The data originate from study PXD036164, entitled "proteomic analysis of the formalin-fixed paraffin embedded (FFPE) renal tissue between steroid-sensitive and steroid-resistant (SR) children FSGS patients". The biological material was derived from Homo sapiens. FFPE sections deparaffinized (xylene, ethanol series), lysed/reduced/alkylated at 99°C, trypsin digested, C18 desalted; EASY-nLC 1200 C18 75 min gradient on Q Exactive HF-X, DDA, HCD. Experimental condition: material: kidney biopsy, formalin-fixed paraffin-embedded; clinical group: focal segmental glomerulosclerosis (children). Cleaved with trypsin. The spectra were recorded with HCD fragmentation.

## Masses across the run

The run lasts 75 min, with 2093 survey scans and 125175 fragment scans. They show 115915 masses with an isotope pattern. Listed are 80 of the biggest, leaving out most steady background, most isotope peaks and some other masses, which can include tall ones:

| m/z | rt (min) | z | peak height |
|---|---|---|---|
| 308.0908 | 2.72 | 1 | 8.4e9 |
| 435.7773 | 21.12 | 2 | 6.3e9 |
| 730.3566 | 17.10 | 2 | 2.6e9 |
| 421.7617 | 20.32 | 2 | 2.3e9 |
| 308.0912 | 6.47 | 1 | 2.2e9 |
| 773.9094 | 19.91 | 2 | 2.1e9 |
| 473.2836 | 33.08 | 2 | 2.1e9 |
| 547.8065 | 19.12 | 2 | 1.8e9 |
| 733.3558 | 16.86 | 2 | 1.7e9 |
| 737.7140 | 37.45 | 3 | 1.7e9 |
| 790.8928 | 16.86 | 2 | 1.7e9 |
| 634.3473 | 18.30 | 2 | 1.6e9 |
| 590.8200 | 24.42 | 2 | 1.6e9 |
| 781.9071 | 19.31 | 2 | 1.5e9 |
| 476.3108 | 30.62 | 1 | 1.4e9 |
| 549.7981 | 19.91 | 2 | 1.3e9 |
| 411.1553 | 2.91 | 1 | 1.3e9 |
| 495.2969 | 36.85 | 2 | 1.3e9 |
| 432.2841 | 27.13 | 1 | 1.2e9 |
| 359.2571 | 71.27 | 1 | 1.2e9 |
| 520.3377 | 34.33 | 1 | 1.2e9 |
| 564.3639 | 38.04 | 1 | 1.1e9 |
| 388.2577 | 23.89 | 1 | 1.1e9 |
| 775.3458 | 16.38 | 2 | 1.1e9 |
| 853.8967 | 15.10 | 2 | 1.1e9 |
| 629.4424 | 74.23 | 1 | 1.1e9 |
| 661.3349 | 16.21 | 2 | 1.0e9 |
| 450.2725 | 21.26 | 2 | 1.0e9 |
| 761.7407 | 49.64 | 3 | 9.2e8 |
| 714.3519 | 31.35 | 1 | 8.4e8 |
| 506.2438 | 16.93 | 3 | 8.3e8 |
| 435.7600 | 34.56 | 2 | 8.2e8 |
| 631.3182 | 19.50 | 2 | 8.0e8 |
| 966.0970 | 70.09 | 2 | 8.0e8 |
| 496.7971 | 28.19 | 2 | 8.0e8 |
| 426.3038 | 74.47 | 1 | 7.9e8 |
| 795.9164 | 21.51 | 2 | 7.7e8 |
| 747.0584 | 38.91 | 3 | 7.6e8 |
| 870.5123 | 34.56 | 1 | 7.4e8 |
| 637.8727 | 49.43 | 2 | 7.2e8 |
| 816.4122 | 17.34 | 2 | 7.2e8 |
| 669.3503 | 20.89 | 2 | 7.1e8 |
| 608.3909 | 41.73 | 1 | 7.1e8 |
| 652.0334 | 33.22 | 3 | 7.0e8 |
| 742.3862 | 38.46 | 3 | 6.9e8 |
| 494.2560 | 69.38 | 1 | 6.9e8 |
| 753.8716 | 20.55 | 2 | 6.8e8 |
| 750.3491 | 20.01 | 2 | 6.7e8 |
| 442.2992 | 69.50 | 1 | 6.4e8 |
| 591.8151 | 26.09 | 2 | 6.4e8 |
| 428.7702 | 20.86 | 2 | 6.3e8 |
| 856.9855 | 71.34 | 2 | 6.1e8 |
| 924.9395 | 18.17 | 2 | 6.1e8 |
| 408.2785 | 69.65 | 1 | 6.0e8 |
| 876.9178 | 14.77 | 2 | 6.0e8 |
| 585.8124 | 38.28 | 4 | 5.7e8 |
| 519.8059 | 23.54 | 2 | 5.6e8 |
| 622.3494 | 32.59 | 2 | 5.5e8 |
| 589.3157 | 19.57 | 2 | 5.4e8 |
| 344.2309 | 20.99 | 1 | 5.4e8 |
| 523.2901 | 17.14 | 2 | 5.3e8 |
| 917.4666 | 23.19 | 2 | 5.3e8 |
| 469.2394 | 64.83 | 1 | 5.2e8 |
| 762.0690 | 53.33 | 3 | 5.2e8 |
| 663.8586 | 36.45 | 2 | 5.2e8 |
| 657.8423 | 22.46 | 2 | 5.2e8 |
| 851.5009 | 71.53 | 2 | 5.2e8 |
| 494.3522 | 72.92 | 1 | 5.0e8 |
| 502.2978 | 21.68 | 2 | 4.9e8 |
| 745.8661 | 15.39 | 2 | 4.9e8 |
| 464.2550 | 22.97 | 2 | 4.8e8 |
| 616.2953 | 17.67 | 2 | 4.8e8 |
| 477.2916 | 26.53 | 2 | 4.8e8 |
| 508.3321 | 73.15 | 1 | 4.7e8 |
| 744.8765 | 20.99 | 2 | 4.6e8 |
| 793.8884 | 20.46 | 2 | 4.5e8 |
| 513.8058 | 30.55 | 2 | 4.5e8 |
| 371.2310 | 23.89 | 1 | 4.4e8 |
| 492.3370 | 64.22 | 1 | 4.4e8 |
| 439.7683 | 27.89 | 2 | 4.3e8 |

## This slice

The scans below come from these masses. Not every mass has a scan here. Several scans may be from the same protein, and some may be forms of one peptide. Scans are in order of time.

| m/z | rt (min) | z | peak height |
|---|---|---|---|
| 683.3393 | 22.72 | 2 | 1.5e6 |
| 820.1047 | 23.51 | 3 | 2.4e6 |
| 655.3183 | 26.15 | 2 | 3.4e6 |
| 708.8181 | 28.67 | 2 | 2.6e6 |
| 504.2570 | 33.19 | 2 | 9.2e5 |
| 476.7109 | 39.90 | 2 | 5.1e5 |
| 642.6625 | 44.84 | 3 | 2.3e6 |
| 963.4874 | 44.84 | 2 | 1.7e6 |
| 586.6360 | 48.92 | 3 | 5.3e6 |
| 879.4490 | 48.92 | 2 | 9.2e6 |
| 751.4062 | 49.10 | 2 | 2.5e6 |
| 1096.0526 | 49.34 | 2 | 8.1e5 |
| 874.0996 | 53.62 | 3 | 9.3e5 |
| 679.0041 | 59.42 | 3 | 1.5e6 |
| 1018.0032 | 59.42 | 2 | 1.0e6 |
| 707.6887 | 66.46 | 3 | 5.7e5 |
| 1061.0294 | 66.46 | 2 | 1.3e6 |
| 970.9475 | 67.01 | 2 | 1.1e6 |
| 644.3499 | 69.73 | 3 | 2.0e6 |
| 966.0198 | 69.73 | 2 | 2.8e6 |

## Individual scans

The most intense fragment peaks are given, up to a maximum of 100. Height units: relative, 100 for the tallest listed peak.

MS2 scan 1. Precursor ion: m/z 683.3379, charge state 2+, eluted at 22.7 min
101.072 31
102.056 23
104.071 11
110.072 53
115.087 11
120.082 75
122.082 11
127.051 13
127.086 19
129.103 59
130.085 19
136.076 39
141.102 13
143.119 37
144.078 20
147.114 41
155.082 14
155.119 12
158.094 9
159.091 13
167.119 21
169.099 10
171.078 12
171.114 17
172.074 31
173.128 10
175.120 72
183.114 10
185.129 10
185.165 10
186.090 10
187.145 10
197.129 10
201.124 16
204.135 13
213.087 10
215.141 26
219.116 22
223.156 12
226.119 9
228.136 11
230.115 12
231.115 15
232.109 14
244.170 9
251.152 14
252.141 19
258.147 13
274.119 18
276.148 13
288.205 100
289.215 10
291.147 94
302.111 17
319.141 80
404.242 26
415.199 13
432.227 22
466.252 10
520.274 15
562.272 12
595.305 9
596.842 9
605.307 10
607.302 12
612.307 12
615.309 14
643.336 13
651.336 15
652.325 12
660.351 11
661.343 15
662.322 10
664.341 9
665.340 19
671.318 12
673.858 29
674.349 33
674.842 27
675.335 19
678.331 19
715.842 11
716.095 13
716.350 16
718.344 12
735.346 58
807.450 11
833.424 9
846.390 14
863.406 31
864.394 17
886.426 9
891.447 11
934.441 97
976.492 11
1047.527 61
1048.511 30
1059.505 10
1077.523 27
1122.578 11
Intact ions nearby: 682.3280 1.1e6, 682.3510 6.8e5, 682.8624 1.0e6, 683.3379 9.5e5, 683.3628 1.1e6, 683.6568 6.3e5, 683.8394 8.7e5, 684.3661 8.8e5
Suggested sequence: [+57.0215]-NFIAQGPYENR (likely, 70%)
Ions assigned:
imm. Q	101.07
imm. E	102.06
imm. F	120.08
imm. Y	136.08
a(1)	144.08
y(1)-NH3	158.09
b(1)	172.07
y(1)	175.12
a(2)	291.15
b(2)	319.14
b(3)-NH3	415.20
b(3)	432.23
b(6)-NH3	671.32
y(5)	678.33
y(6)	735.35
y(7)	863.41
y(8)	934.44
y(9)	1047.53
b(9)-H2O	1059.51

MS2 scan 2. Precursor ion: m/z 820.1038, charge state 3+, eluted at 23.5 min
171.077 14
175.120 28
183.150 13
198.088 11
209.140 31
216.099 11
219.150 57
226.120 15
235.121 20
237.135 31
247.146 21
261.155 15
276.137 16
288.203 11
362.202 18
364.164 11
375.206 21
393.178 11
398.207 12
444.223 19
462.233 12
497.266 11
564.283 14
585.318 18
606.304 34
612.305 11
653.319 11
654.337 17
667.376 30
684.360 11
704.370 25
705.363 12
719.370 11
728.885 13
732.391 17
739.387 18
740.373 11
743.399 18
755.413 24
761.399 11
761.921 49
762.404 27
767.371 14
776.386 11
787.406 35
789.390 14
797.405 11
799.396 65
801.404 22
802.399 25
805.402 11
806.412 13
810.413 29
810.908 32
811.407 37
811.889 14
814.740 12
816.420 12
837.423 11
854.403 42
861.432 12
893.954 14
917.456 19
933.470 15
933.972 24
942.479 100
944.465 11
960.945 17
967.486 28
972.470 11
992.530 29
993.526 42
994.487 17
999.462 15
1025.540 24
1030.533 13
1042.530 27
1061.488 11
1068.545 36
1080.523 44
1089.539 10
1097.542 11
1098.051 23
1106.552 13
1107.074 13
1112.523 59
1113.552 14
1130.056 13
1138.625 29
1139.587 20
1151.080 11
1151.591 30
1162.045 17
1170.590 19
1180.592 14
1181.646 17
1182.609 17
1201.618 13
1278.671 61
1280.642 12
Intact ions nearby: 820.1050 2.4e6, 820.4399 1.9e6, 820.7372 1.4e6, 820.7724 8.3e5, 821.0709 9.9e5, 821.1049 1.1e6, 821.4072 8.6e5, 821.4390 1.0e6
Suggested sequence: VFQSLPHENKPLTLSNYQTNK (confident, 99%)
Ions assigned:
a(2)	219.15
b(2)	247.15
y(2)	261.16
y(3)	362.20
internal-PHE	364.16
b(3)	375.21
internal-YQT	393.18
b(4)-H2O	444.22
b(4)	462.23
y(5)	653.32
y(6)	767.37
y(14)-H2O++	816.42
y(7)	854.40
y(15)++	893.95
y(16)-H2O++	933.47
y(16)-NH3++	933.97
y(16)++	942.48
y(8)	967.49
y(18)++	1042.53
y(9)	1068.55
y(19)-NH3++	1098.05
y(19)++	1106.55
b(10)	1180.59
y(11)	1278.67

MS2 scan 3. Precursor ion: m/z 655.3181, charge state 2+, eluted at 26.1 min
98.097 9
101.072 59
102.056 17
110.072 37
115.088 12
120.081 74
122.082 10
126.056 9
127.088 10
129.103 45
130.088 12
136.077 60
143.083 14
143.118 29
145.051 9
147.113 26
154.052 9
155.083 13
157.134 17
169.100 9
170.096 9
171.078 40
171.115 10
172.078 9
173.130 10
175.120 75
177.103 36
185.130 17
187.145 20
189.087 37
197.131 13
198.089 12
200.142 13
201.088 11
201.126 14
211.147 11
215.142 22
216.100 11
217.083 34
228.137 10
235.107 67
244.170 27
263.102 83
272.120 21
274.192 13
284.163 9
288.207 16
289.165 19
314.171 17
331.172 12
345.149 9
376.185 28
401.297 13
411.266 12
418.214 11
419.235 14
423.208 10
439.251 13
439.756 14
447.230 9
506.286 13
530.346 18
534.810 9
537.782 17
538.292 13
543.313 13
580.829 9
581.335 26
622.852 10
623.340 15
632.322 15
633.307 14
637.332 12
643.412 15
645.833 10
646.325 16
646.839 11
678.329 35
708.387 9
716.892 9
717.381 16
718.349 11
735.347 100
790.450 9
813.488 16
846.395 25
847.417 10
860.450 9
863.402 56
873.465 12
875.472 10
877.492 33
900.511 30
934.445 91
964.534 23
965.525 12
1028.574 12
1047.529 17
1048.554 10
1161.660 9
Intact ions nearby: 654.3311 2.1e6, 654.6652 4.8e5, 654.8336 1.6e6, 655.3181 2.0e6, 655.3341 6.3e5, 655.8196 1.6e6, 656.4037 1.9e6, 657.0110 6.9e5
Suggested sequence: N[+0.9840]FIAQGPYENR (confident, 98%)
Ions assigned:
imm. Q	101.07
imm. E	102.06
imm. F	120.08
imm. Y	136.08
y(1)	175.12
a(2)	235.11
b(2)	263.10
y(2)	289.17
b(3)	376.19
y(3)	418.21
a(4)	419.24
y(7)-H2O++	423.21
b(4)	447.23
y(5)	678.33
y(6)	735.35
y(7)-NH3	846.40
y(7)	863.40
y(8)	934.45
y(9)	1047.53

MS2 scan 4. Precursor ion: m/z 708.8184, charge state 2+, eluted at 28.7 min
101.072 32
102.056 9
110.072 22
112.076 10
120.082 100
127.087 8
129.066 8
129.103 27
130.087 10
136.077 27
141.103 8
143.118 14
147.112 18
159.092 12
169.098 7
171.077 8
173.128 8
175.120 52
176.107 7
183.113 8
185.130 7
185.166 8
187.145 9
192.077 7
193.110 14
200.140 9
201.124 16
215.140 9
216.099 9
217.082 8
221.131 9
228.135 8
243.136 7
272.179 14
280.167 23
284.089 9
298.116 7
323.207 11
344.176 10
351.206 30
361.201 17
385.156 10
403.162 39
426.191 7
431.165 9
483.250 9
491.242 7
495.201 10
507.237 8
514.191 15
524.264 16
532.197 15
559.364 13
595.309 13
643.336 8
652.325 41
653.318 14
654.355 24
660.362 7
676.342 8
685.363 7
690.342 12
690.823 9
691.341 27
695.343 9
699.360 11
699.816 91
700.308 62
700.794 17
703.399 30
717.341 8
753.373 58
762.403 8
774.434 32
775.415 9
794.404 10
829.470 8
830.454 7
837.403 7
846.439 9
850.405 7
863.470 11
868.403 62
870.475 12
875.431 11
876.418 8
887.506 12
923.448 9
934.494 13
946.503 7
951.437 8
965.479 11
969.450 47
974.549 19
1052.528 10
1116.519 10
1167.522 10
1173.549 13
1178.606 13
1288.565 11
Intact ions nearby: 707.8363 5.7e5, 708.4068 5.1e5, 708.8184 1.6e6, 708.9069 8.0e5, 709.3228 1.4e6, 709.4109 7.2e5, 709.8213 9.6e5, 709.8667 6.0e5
Suggested sequence: QDGFTDTGAYWR (confident, 99%)
Ions assigned:
a(1)	101.07
imm. F	120.08
internal-GA	129.07
imm. Y	136.08
imm. W	159.09
y(1)	175.12
a(2)	216.10
internal-TD	217.08
b(3)-NH3	284.09
y(2)-NH3	344.18
y(2)	361.20
y(7)-NH3++	426.19
y(3)-NH3	507.24
y(3)	524.26
y(4)	595.31
y(5)	652.33
p-H2O++	699.82
p-NH3++	700.31
y(6)	753.37
y(7)	868.40
y(8)-H2O	951.44
y(8)	969.45
y(9)	1116.52
y(10)	1173.55
y(11)	1288.57

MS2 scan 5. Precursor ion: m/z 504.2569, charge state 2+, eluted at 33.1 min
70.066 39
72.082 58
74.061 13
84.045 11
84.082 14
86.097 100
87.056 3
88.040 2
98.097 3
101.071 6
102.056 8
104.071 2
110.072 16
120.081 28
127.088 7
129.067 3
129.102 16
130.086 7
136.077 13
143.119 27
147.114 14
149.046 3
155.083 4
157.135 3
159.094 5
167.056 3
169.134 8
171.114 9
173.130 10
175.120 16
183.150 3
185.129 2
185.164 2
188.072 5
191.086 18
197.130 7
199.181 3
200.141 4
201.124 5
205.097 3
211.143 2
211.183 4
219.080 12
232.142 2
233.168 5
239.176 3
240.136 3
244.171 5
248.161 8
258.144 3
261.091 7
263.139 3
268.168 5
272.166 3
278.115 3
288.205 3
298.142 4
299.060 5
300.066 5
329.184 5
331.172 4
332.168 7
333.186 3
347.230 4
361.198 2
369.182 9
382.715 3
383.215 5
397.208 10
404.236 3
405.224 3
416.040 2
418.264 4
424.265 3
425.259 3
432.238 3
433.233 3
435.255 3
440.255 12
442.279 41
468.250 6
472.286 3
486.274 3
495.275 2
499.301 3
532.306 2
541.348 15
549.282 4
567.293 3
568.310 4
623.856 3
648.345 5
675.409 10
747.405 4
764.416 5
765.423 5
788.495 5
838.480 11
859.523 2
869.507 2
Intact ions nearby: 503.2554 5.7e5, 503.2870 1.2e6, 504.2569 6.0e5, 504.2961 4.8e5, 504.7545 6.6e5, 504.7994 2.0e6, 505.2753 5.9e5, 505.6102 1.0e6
Suggested sequence: [+42.0106]-AM[+15.9949]VVSTWR (probable, 90%)
Ions assigned:
imm. V	72.08
imm. T	74.06
imm. W	159.09
y(1)	175.12
b(2)	261.09
a(3)	332.17
y(2)	361.20
y(4)	549.28
y(5)	648.35
y(6)	747.41

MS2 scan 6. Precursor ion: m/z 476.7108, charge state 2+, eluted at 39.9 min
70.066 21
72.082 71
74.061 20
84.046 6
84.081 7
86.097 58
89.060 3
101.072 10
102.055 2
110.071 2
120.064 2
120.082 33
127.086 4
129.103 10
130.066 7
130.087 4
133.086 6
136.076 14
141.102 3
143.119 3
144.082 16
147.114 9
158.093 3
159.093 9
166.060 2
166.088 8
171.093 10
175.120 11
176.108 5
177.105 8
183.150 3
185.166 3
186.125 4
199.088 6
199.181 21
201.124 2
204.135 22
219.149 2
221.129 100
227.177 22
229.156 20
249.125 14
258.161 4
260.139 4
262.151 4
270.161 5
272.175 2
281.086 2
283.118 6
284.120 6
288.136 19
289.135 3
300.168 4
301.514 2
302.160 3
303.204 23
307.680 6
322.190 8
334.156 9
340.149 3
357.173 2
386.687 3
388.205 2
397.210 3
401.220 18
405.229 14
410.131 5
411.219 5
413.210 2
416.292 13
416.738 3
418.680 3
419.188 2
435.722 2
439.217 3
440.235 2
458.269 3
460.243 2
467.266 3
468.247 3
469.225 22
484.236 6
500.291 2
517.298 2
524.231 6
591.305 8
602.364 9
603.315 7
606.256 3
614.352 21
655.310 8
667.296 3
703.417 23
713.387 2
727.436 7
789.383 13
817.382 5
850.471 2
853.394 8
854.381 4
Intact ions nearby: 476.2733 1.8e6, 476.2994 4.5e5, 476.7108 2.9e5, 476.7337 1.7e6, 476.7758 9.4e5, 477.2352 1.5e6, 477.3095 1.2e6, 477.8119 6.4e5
Suggested sequence: unidentified

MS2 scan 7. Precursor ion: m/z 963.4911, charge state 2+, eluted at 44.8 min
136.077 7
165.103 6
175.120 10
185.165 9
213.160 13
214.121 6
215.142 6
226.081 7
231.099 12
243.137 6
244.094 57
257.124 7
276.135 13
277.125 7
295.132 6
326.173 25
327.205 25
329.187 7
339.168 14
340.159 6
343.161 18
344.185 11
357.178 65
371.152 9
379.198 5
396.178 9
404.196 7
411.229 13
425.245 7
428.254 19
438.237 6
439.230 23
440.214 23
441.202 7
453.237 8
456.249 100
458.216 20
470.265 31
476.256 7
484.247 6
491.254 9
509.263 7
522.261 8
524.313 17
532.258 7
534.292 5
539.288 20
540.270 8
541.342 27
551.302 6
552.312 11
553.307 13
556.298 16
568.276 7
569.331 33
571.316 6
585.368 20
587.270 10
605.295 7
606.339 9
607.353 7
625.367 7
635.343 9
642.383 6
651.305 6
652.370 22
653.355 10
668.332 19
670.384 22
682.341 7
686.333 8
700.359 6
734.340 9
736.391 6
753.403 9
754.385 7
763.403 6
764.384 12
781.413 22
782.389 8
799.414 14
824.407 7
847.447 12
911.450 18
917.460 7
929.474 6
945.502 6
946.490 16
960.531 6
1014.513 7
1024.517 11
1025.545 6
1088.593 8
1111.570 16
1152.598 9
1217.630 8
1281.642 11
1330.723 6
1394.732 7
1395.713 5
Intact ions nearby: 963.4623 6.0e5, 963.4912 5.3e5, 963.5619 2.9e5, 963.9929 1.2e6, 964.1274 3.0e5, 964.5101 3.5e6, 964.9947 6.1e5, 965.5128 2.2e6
Suggested sequence: FQQQLEQLSAM[+15.9949]GFLNR (probable, 90%)
Ions assigned:
y(1)	175.12
b(2)	276.14
b(3)	404.20
b(4)	532.26
y(10)-NH3++	568.28
y(5)	606.34
y(7)	824.41
y(8)-CH4SO	847.45
y(8)	911.45
y(9)-CH4SO	960.53
y(9)	1024.52
y(10)-CH4SO	1088.59
y(10)	1152.60
y(11)-CH4SO	1217.63
y(11)	1281.64
y(12)-CH4SO	1330.72
y(12)	1394.73

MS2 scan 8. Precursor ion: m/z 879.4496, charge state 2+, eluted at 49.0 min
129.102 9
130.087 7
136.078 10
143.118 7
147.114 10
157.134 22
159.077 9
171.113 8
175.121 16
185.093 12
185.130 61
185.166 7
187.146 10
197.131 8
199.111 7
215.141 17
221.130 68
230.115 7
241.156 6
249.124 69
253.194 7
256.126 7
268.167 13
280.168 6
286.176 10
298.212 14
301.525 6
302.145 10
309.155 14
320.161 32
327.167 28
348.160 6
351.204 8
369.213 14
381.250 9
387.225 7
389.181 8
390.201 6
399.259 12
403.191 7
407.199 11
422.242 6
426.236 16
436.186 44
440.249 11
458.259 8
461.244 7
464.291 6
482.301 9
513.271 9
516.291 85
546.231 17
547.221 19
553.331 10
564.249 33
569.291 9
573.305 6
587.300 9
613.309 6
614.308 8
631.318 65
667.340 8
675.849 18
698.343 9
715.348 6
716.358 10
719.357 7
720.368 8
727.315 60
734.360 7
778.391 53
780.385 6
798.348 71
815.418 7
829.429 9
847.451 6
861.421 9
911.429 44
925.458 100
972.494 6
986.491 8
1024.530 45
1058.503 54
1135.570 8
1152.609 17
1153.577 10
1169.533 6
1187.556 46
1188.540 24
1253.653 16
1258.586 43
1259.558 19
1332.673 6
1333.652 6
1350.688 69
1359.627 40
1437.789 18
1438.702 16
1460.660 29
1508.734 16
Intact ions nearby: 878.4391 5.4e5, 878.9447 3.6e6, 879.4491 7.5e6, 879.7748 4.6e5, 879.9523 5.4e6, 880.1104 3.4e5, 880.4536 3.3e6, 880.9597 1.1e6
Suggested sequence: LALTTAEFLAYQC[+57.0215]EK (confident, 99%)
Ions assigned:
y(1)-H2O	129.10
y(1)-NH3	130.09
imm. Y	136.08
y(1)	147.11
a(2)	157.13
b(2)	185.13
internal-ALT-H2O	268.17
internal-ALT	286.18
b(3)	298.21
b(4)-H2O	381.25
internal-ALTT	387.23
internal-EFL	390.20
b(4)	399.26
y(3)	436.19
internal-AEFL	461.24
b(5)-H2O	482.30
y(4)-H2O	546.23
y(4)-NH3	547.22
b(6)-H2O	553.33
y(4)	564.25
y(5)	727.32
y(13)-H2O++	778.39
y(6)	798.35
b(8)-H2O	829.43
b(8)	847.45
y(7)	911.43
y(8)	1058.50
y(9)-H2O	1169.53
y(9)	1187.56
y(10)	1258.59
y(11)	1359.63
y(12)	1460.66

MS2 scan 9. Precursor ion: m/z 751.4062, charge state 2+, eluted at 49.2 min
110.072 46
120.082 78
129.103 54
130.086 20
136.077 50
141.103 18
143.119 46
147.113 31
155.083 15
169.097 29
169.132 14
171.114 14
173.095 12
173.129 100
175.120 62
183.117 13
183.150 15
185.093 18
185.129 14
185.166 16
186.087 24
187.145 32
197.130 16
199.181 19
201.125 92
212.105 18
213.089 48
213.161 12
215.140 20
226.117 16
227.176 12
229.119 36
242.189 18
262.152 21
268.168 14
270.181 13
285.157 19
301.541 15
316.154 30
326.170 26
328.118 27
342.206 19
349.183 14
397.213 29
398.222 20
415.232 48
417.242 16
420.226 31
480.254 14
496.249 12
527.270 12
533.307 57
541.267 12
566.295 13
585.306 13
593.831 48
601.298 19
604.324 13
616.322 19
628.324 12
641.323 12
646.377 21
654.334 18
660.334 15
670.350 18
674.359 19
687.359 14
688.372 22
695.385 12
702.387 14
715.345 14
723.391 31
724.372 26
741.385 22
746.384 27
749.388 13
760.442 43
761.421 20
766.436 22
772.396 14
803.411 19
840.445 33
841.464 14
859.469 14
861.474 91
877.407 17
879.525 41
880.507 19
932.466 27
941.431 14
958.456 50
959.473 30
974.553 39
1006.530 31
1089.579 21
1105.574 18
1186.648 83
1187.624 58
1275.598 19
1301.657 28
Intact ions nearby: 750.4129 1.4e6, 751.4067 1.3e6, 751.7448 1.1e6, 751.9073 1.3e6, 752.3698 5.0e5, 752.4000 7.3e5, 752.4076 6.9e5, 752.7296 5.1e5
Suggested sequence: SLDPDLTNILASSR (confident, 99%)
Ions assigned:
a(2)	173.13
y(1)	175.12
b(2)	201.13
y(2)	262.15
b(3)	316.15
internal-LDP	326.17
internal-DPD	328.12
y(3)	349.18
y(4)	420.23
y(5)	533.31
internal-PDLTN	541.27
y(11)-NH3++	585.31
y(11)++	593.83
b(6)	641.32
y(6)	646.38
y(7)	760.44
y(8)	861.47
y(9)	974.55
y(10)	1089.58
y(11)	1186.65
y(12)	1301.66

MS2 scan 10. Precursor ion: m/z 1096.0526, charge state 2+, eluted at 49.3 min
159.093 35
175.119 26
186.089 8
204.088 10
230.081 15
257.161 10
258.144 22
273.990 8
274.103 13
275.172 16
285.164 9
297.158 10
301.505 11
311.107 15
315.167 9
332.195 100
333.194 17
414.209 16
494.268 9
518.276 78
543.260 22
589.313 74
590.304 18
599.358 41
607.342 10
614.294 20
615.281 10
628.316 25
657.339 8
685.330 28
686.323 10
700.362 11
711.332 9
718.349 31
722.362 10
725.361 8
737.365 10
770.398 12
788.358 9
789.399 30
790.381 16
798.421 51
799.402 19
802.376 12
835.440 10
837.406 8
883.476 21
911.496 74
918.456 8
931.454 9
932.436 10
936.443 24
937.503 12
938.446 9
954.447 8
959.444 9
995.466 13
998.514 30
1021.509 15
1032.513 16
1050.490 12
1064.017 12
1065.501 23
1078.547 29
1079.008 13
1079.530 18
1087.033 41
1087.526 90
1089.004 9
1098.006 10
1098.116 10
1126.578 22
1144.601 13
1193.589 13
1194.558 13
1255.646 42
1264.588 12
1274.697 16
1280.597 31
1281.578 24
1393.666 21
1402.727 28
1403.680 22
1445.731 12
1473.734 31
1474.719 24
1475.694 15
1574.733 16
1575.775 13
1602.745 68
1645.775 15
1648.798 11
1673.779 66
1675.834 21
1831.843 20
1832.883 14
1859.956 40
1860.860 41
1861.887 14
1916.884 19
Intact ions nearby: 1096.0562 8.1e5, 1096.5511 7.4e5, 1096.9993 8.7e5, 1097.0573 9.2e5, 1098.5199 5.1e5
Suggested sequence: RQEEAALLSQEFAEAWGQK (confident, 99%)
Ions assigned:
imm. W	159.09
internal-GQ	186.09
y(2)-H2O	257.16
y(2)-NH3	258.14
y(2)	275.17
b(2)	285.16
y(3)-NH3	315.17
y(3)	332.20
b(3)	414.21
y(4)	518.28
b(4)	543.26
y(5)	589.31
b(5)	614.29
b(11)++	628.32
b(6)	685.33
y(6)	718.35
b(13)++	737.37
y(7)	789.40
b(7)	798.42
b(15)++	837.41
b(8)	911.50
y(8)-H2O	918.46
y(8)	936.44
b(9)	998.51
y(9)	1065.50
p-H2O++	1087.03
p-NH3++	1087.53
b(10)	1126.58
b(11)	1255.65
y(11)	1280.60
y(12)	1393.67
a(13)	1445.73
b(13)	1473.73
b(14)	1602.75
b(17)	1916.88

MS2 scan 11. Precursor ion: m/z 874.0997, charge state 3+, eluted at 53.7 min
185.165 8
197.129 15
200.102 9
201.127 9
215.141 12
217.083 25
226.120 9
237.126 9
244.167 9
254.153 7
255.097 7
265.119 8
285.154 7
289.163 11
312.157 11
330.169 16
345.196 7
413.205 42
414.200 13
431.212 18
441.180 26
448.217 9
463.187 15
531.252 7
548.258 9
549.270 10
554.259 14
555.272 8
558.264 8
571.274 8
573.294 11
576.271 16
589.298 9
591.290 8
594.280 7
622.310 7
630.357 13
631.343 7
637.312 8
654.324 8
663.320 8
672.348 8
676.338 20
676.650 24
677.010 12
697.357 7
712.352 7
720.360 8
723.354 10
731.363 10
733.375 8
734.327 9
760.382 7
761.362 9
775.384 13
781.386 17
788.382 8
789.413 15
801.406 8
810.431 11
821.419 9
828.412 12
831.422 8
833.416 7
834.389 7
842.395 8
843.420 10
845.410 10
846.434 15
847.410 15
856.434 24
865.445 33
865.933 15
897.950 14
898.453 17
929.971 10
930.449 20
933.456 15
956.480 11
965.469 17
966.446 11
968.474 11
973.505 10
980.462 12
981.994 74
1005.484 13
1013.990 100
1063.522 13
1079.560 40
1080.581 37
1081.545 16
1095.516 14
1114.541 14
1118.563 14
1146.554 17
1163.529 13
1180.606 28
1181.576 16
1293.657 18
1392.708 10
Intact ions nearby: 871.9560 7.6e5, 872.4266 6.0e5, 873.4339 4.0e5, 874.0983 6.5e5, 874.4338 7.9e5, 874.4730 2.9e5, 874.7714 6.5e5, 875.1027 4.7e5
Suggested sequence: TDITYPAGFM[+15.9949]DVISIDK[+14.0157]TGENFR (possible, 60%); or TDITYPAGFM[+15.9949]DVISIDKTGE[+14.0157]NFR (unlikely, 20%)
Ions assigned (best match):
b(2)	217.08
internal-PAG	226.12
b(3)-H2O	312.16
b(3)	330.17
b(4)-H2O	413.21
b(4)	431.21
b(5)-H2O	576.27
b(5)	594.28
y(6)	723.35
y(7)	865.45
y(16)-CH4SO++	897.95
y(16)-CH4SO++ isotope	898.45
y(16)++	929.97
y(17)-H2O++	956.48
y(17)++	965.47
b(9)	966.45
y(8)	980.46
y(18)-CH4SO++	981.99
y(18)-NH3++	1005.48
y(18)++	1013.99
y(19)-CH4SO++	1063.52
y(19)++	1095.52
y(10)	1180.61
y(11)	1293.66

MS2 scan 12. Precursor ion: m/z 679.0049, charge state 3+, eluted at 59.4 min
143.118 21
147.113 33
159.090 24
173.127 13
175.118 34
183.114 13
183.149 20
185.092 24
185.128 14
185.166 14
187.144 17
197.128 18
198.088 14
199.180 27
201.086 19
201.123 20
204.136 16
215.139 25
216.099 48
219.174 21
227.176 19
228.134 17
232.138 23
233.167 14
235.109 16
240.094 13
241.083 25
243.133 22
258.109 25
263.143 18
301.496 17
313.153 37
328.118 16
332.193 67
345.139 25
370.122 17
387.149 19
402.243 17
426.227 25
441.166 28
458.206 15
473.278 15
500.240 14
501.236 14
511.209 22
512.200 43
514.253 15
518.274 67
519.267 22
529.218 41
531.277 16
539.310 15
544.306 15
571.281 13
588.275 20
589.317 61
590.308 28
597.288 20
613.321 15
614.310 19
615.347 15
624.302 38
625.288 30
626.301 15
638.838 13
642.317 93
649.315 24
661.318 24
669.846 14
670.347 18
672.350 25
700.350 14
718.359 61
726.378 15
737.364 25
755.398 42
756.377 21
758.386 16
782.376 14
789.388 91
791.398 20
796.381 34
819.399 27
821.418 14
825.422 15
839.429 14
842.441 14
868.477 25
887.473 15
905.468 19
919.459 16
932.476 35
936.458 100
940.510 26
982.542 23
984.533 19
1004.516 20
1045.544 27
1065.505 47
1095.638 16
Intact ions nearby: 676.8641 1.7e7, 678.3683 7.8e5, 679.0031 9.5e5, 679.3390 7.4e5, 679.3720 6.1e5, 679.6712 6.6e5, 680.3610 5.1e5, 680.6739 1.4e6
Compared with scan 10, the neutral mass is about 156.10 Da lighter. The peaks in common include scan 10's y(3), y(4), y(5), y(6), y(7), y(8) and y(9). Moved by the same mass: scan 10's b(3) to 258.11 (b(2) here), b(7) to 642.32 (b(6) here), b(8) to 755.40 (b(7) here).
Suggested sequence: QEEAALLSQEFAEAWGQK (confident, 99%)
Ions assigned:
y(1)	147.11
imm. W	159.09
internal-LS-H2O	183.11
internal-AL	185.13
internal-SQ-H2O	198.09
internal-LL-CO	199.18
internal-EA	201.09
internal-LS	201.12
internal-SQ	216.10
internal-LL	227.18
b(2)-H2O	240.09
b(2)-NH3	241.08
b(2)	258.11
y(3)	332.19
internal-SQE	345.14
b(3)-NH3	370.12
b(3)	387.15
b(4)-NH3	441.17
internal-AEAW	458.21
y(4)-NH3	501.24
b(5)-H2O	511.21
b(5)-NH3	512.20
y(4)	518.27
b(5)	529.22
y(10)-H2O++	588.28
y(5)	589.32
y(10)++	597.29
b(6)-H2O	624.30
b(6)-NH3	625.29
b(6)	642.32
y(6)-H2O	700.35
y(6)	718.36
b(7)	755.40
y(7)	789.39
b(8)	842.44
y(8)	936.46
y(9)	1065.51

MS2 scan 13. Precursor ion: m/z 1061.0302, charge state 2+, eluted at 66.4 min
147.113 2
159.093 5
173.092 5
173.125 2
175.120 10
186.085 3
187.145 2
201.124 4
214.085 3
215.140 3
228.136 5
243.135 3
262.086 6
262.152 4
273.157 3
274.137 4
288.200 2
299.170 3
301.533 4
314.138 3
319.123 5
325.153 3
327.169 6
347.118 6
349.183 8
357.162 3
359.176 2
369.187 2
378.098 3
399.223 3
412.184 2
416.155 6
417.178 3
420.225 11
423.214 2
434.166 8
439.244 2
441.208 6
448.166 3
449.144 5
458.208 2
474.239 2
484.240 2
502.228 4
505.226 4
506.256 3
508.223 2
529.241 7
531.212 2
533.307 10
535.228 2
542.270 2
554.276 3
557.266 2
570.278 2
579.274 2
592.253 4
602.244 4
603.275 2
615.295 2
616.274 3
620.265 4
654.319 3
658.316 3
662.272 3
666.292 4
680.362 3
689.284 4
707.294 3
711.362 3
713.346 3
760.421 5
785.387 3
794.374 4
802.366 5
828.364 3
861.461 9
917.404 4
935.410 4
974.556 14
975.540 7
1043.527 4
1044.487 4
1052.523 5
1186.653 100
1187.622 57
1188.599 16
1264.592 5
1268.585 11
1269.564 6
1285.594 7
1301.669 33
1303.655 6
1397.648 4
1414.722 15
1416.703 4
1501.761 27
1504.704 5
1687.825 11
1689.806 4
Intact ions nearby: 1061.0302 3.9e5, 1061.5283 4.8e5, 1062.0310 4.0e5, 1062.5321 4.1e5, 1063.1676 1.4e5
Against scan 9, the neutral mass is about 619.25 Da heavier. The peaks in common include that scan's y(1), y(2), y(3), y(4), y(5), y(9), y(11) and y(12). Moved by the same mass: that scan's b(3) to 935.41 (b(8) here).
Suggested sequence: TATC[+57.0215]WSLDPDLTNILASSR (confident, 99%)
Ions assigned:
imm. W	159.09
b(2)	173.09
y(1)	175.12
internal-LT-CO	187.15
internal-SL	201.12
internal-LT	215.14
internal-NI	228.14
internal-TC[+57.0215]	262.09
y(2)	262.15
b(3)	274.14
internal-C[+57.0215]W-CO	319.12
internal-C[+57.0215]W	347.12
y(3)	349.18
b(4)-H2O	416.16
y(4)	420.23
b(4)	434.17
internal-TC[+57.0215]W	448.17
internal-WSLD	502.23
y(5)	533.31
b(5)-H2O	602.24
b(6)-H2O	689.28
b(6)	707.29
y(7)	760.42
b(7)-H2O	802.37
b(8)	935.41
y(9)	974.56
p-NH3++	1052.52
y(11)	1186.65
y(12)	1301.67
y(14)	1501.76

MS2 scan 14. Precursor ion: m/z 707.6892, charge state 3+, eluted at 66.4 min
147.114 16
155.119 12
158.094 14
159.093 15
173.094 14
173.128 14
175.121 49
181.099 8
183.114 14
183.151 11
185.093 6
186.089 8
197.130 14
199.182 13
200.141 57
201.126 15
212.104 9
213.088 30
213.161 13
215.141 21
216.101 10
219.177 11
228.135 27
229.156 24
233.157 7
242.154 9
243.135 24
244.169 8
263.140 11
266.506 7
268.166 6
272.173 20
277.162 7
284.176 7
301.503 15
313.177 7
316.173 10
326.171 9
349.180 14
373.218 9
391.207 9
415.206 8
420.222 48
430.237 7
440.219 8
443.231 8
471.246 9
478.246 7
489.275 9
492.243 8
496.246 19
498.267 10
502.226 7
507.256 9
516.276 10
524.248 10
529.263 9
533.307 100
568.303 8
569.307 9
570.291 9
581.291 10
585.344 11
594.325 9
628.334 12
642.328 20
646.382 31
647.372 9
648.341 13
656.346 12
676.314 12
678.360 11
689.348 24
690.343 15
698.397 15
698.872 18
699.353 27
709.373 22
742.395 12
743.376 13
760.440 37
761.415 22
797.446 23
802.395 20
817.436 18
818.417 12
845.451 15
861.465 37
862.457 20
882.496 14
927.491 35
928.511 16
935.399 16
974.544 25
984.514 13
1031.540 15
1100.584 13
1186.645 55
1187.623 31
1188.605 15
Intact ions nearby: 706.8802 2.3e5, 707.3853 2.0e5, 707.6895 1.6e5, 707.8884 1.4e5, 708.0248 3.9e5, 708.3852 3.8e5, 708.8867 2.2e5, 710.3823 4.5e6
The same neutral mass as scan 13, in a different charge state and at about the same time. Recurring here: scan 13's b(2), b(8), y(1), y(3), y(4), y(5), y(9) and y(11).
Suggested sequence: TATC[+57.0215]WSLDPDLTNILASSR (confident, 99%)
Ions assigned:
y(1)-NH3	158.09
imm. W	159.09
b(2)	173.09
y(1)	175.12
internal-LDP	326.17
y(3)	349.18
y(4)	420.22
y(5)-NH3	516.28
y(5)	533.31
y(12)-H2O++	642.33
y(6)	646.38
y(13)-H2O++	698.87
y(14)-H2O++	742.40
y(7)	760.44
y(8)	861.47
b(8)	935.40
y(9)	974.54
y(11)	1186.65

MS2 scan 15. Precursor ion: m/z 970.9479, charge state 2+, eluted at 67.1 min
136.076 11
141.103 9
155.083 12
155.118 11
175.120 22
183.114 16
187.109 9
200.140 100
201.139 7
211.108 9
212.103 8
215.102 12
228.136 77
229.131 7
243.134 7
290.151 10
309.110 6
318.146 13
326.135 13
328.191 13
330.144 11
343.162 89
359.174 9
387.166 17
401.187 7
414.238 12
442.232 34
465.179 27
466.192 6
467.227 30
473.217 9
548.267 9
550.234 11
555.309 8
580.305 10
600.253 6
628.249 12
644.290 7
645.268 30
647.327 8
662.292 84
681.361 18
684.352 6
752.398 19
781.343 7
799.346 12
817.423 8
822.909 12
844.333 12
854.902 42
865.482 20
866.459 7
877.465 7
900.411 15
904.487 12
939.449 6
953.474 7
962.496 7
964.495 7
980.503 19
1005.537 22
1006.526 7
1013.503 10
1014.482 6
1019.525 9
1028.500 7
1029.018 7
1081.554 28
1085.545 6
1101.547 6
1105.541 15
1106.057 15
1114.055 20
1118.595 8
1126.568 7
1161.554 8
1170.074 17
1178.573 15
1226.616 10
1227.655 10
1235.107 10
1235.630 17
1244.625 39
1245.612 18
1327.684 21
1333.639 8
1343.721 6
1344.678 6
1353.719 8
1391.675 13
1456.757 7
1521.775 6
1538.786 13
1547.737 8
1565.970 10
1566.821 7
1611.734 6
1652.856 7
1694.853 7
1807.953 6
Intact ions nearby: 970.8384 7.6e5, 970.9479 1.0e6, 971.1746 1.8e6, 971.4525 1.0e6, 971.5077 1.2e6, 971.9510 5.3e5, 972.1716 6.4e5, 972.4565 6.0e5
Suggested sequence: [+27.9949]-GFPGYM[+15.9949]YTDLATIYER (probable, 85%)
Ions assigned:
imm. Y	136.08
y(1)	175.12
internal-PGY	318.15
b(3)	330.14
a(4)	359.17
b(4)	387.17
internal-PGYM[+15.9949]	465.18
y(3)	467.23
b(5)	550.23
y(4)	580.31
internal-PGYM[+15.9949]Y	628.25
y(5)	681.36
y(6)	752.40
y(14)++	854.90
y(7)	865.48
y(8)-H2O	962.50
y(8)	980.50
y(9)	1081.55
y(10)-H2O	1226.62
y(10)	1244.63
y(11)	1391.68
y(13)-CH4SO	1547.74
y(13)	1611.73

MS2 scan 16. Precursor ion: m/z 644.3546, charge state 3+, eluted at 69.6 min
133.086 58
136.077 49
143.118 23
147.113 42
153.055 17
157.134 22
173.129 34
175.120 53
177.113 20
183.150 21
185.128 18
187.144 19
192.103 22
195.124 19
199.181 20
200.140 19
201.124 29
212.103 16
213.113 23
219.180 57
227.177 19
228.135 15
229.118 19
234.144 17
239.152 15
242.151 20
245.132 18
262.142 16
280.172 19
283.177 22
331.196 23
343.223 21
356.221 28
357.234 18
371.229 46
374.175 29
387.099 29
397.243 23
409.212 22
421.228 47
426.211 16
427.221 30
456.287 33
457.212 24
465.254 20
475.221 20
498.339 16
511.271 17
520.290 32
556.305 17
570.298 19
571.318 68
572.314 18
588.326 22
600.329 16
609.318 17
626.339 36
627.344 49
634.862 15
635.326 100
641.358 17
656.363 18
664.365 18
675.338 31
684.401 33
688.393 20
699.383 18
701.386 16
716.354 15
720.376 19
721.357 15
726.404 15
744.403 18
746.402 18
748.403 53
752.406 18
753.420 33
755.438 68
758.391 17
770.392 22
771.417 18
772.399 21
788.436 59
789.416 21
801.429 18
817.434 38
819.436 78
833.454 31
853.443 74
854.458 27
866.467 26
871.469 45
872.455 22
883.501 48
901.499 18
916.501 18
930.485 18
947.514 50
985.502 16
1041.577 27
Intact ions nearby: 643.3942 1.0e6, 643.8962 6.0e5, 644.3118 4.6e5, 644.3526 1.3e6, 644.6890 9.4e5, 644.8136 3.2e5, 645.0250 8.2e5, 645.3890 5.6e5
Suggested sequence: LPSVPFETIQALDVVM[+15.9949]R (confident, 99%)
Ions assigned:
y(1)	175.12
a(2)	183.15
b(4)	397.24
y(3)	421.23
y(8)-H2O++	465.25
internal-PFET	475.22
y(4)	520.29
y(5)-CH4SO	571.32
y(10)-H2O++	572.31
y(5)	635.33
b(6)	641.36
y(6)-CH4SO	684.40
y(6)	748.40
b(7)-H2O	752.41
y(7)-CH4SO	755.44
y(7)-H2O	801.43
y(14)++	817.43
y(7)	819.44
b(8)-H2O	853.44
b(8)	871.47
y(8)-CH4SO	883.50
y(8)-NH3	930.49
y(8)	947.51

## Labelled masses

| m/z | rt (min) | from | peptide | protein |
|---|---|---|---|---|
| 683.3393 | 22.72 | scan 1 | [+57.0215]-NFIAQGPYENR (uncertain) | ATP6V1B2, if the peptide is right |
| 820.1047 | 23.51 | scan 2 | VFQSLPHENKPLTLSNYQTNK | CSTB |
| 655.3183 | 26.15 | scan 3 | N[+0.9840]FIAQGPYENR | ATP6V1B2 |
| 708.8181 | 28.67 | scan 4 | QDGFTDTGAYWR | ACE |
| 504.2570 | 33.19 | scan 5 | [+42.0106]-AM[+15.9949]VVSTWR | NR2F2 |
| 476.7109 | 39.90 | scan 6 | unknown | - |
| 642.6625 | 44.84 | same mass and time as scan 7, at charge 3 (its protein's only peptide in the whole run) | FQQQLEQLSAM[+15.9949]GFLNR | UBQLN1 (rests on one peptide) |
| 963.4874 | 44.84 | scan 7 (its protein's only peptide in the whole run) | FQQQLEQLSAM[+15.9949]GFLNR | UBQLN1 (rests on one peptide) |
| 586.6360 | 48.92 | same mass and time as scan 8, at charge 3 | LALTTAEFLAYQC[+57.0215]EK | ATP6V1B2 (or a close relative) |
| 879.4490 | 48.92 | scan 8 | LALTTAEFLAYQC[+57.0215]EK | ATP6V1B2 (or a close relative) |
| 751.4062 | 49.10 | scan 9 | SLDPDLTNILASSR | ACE |
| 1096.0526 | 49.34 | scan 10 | RQEEAALLSQEFAEAWGQK | ACE |
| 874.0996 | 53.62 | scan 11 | TDITYPAGFM[+15.9949]DVISIDK[+14.0157]TGENFR (site uncertain) | RPS4X |
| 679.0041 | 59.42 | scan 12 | QEEAALLSQEFAEAWGQK | ACE |
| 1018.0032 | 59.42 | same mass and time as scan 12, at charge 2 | QEEAALLSQEFAEAWGQK | ACE |
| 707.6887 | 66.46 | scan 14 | TATC[+57.0215]WSLDPDLTNILASSR | ACE |
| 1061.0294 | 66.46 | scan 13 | TATC[+57.0215]WSLDPDLTNILASSR | ACE |
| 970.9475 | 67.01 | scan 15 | [+27.9949]-GFPGYM[+15.9949]YTDLATIYER | ATP6V1B2 (or a close relative) |
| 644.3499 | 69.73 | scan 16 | LPSVPFETIQALDVVM[+15.9949]R | AGO2 |
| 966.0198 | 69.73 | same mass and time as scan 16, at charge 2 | LPSVPFETIQALDVVM[+15.9949]R | AGO2 |

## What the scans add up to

- Scans 3, 8 and 15: 3 peptides of V-type proton ATPase subunit B, brain isoform (ATP6V1B2, P21281). These scans cover residues 277-291, 322-337 and 461-471 of its 511 residues. 2 of the peptides could also come from a close relative. Scan 1 may belong here too.
- Scans 4, 9, 10, 12, 13 and 14: 5 peptides of Angiotensin-converting enzyme (ACE, P12821). These scans cover residues 82-100, 162-180 and 217-228 of its 1306 residues.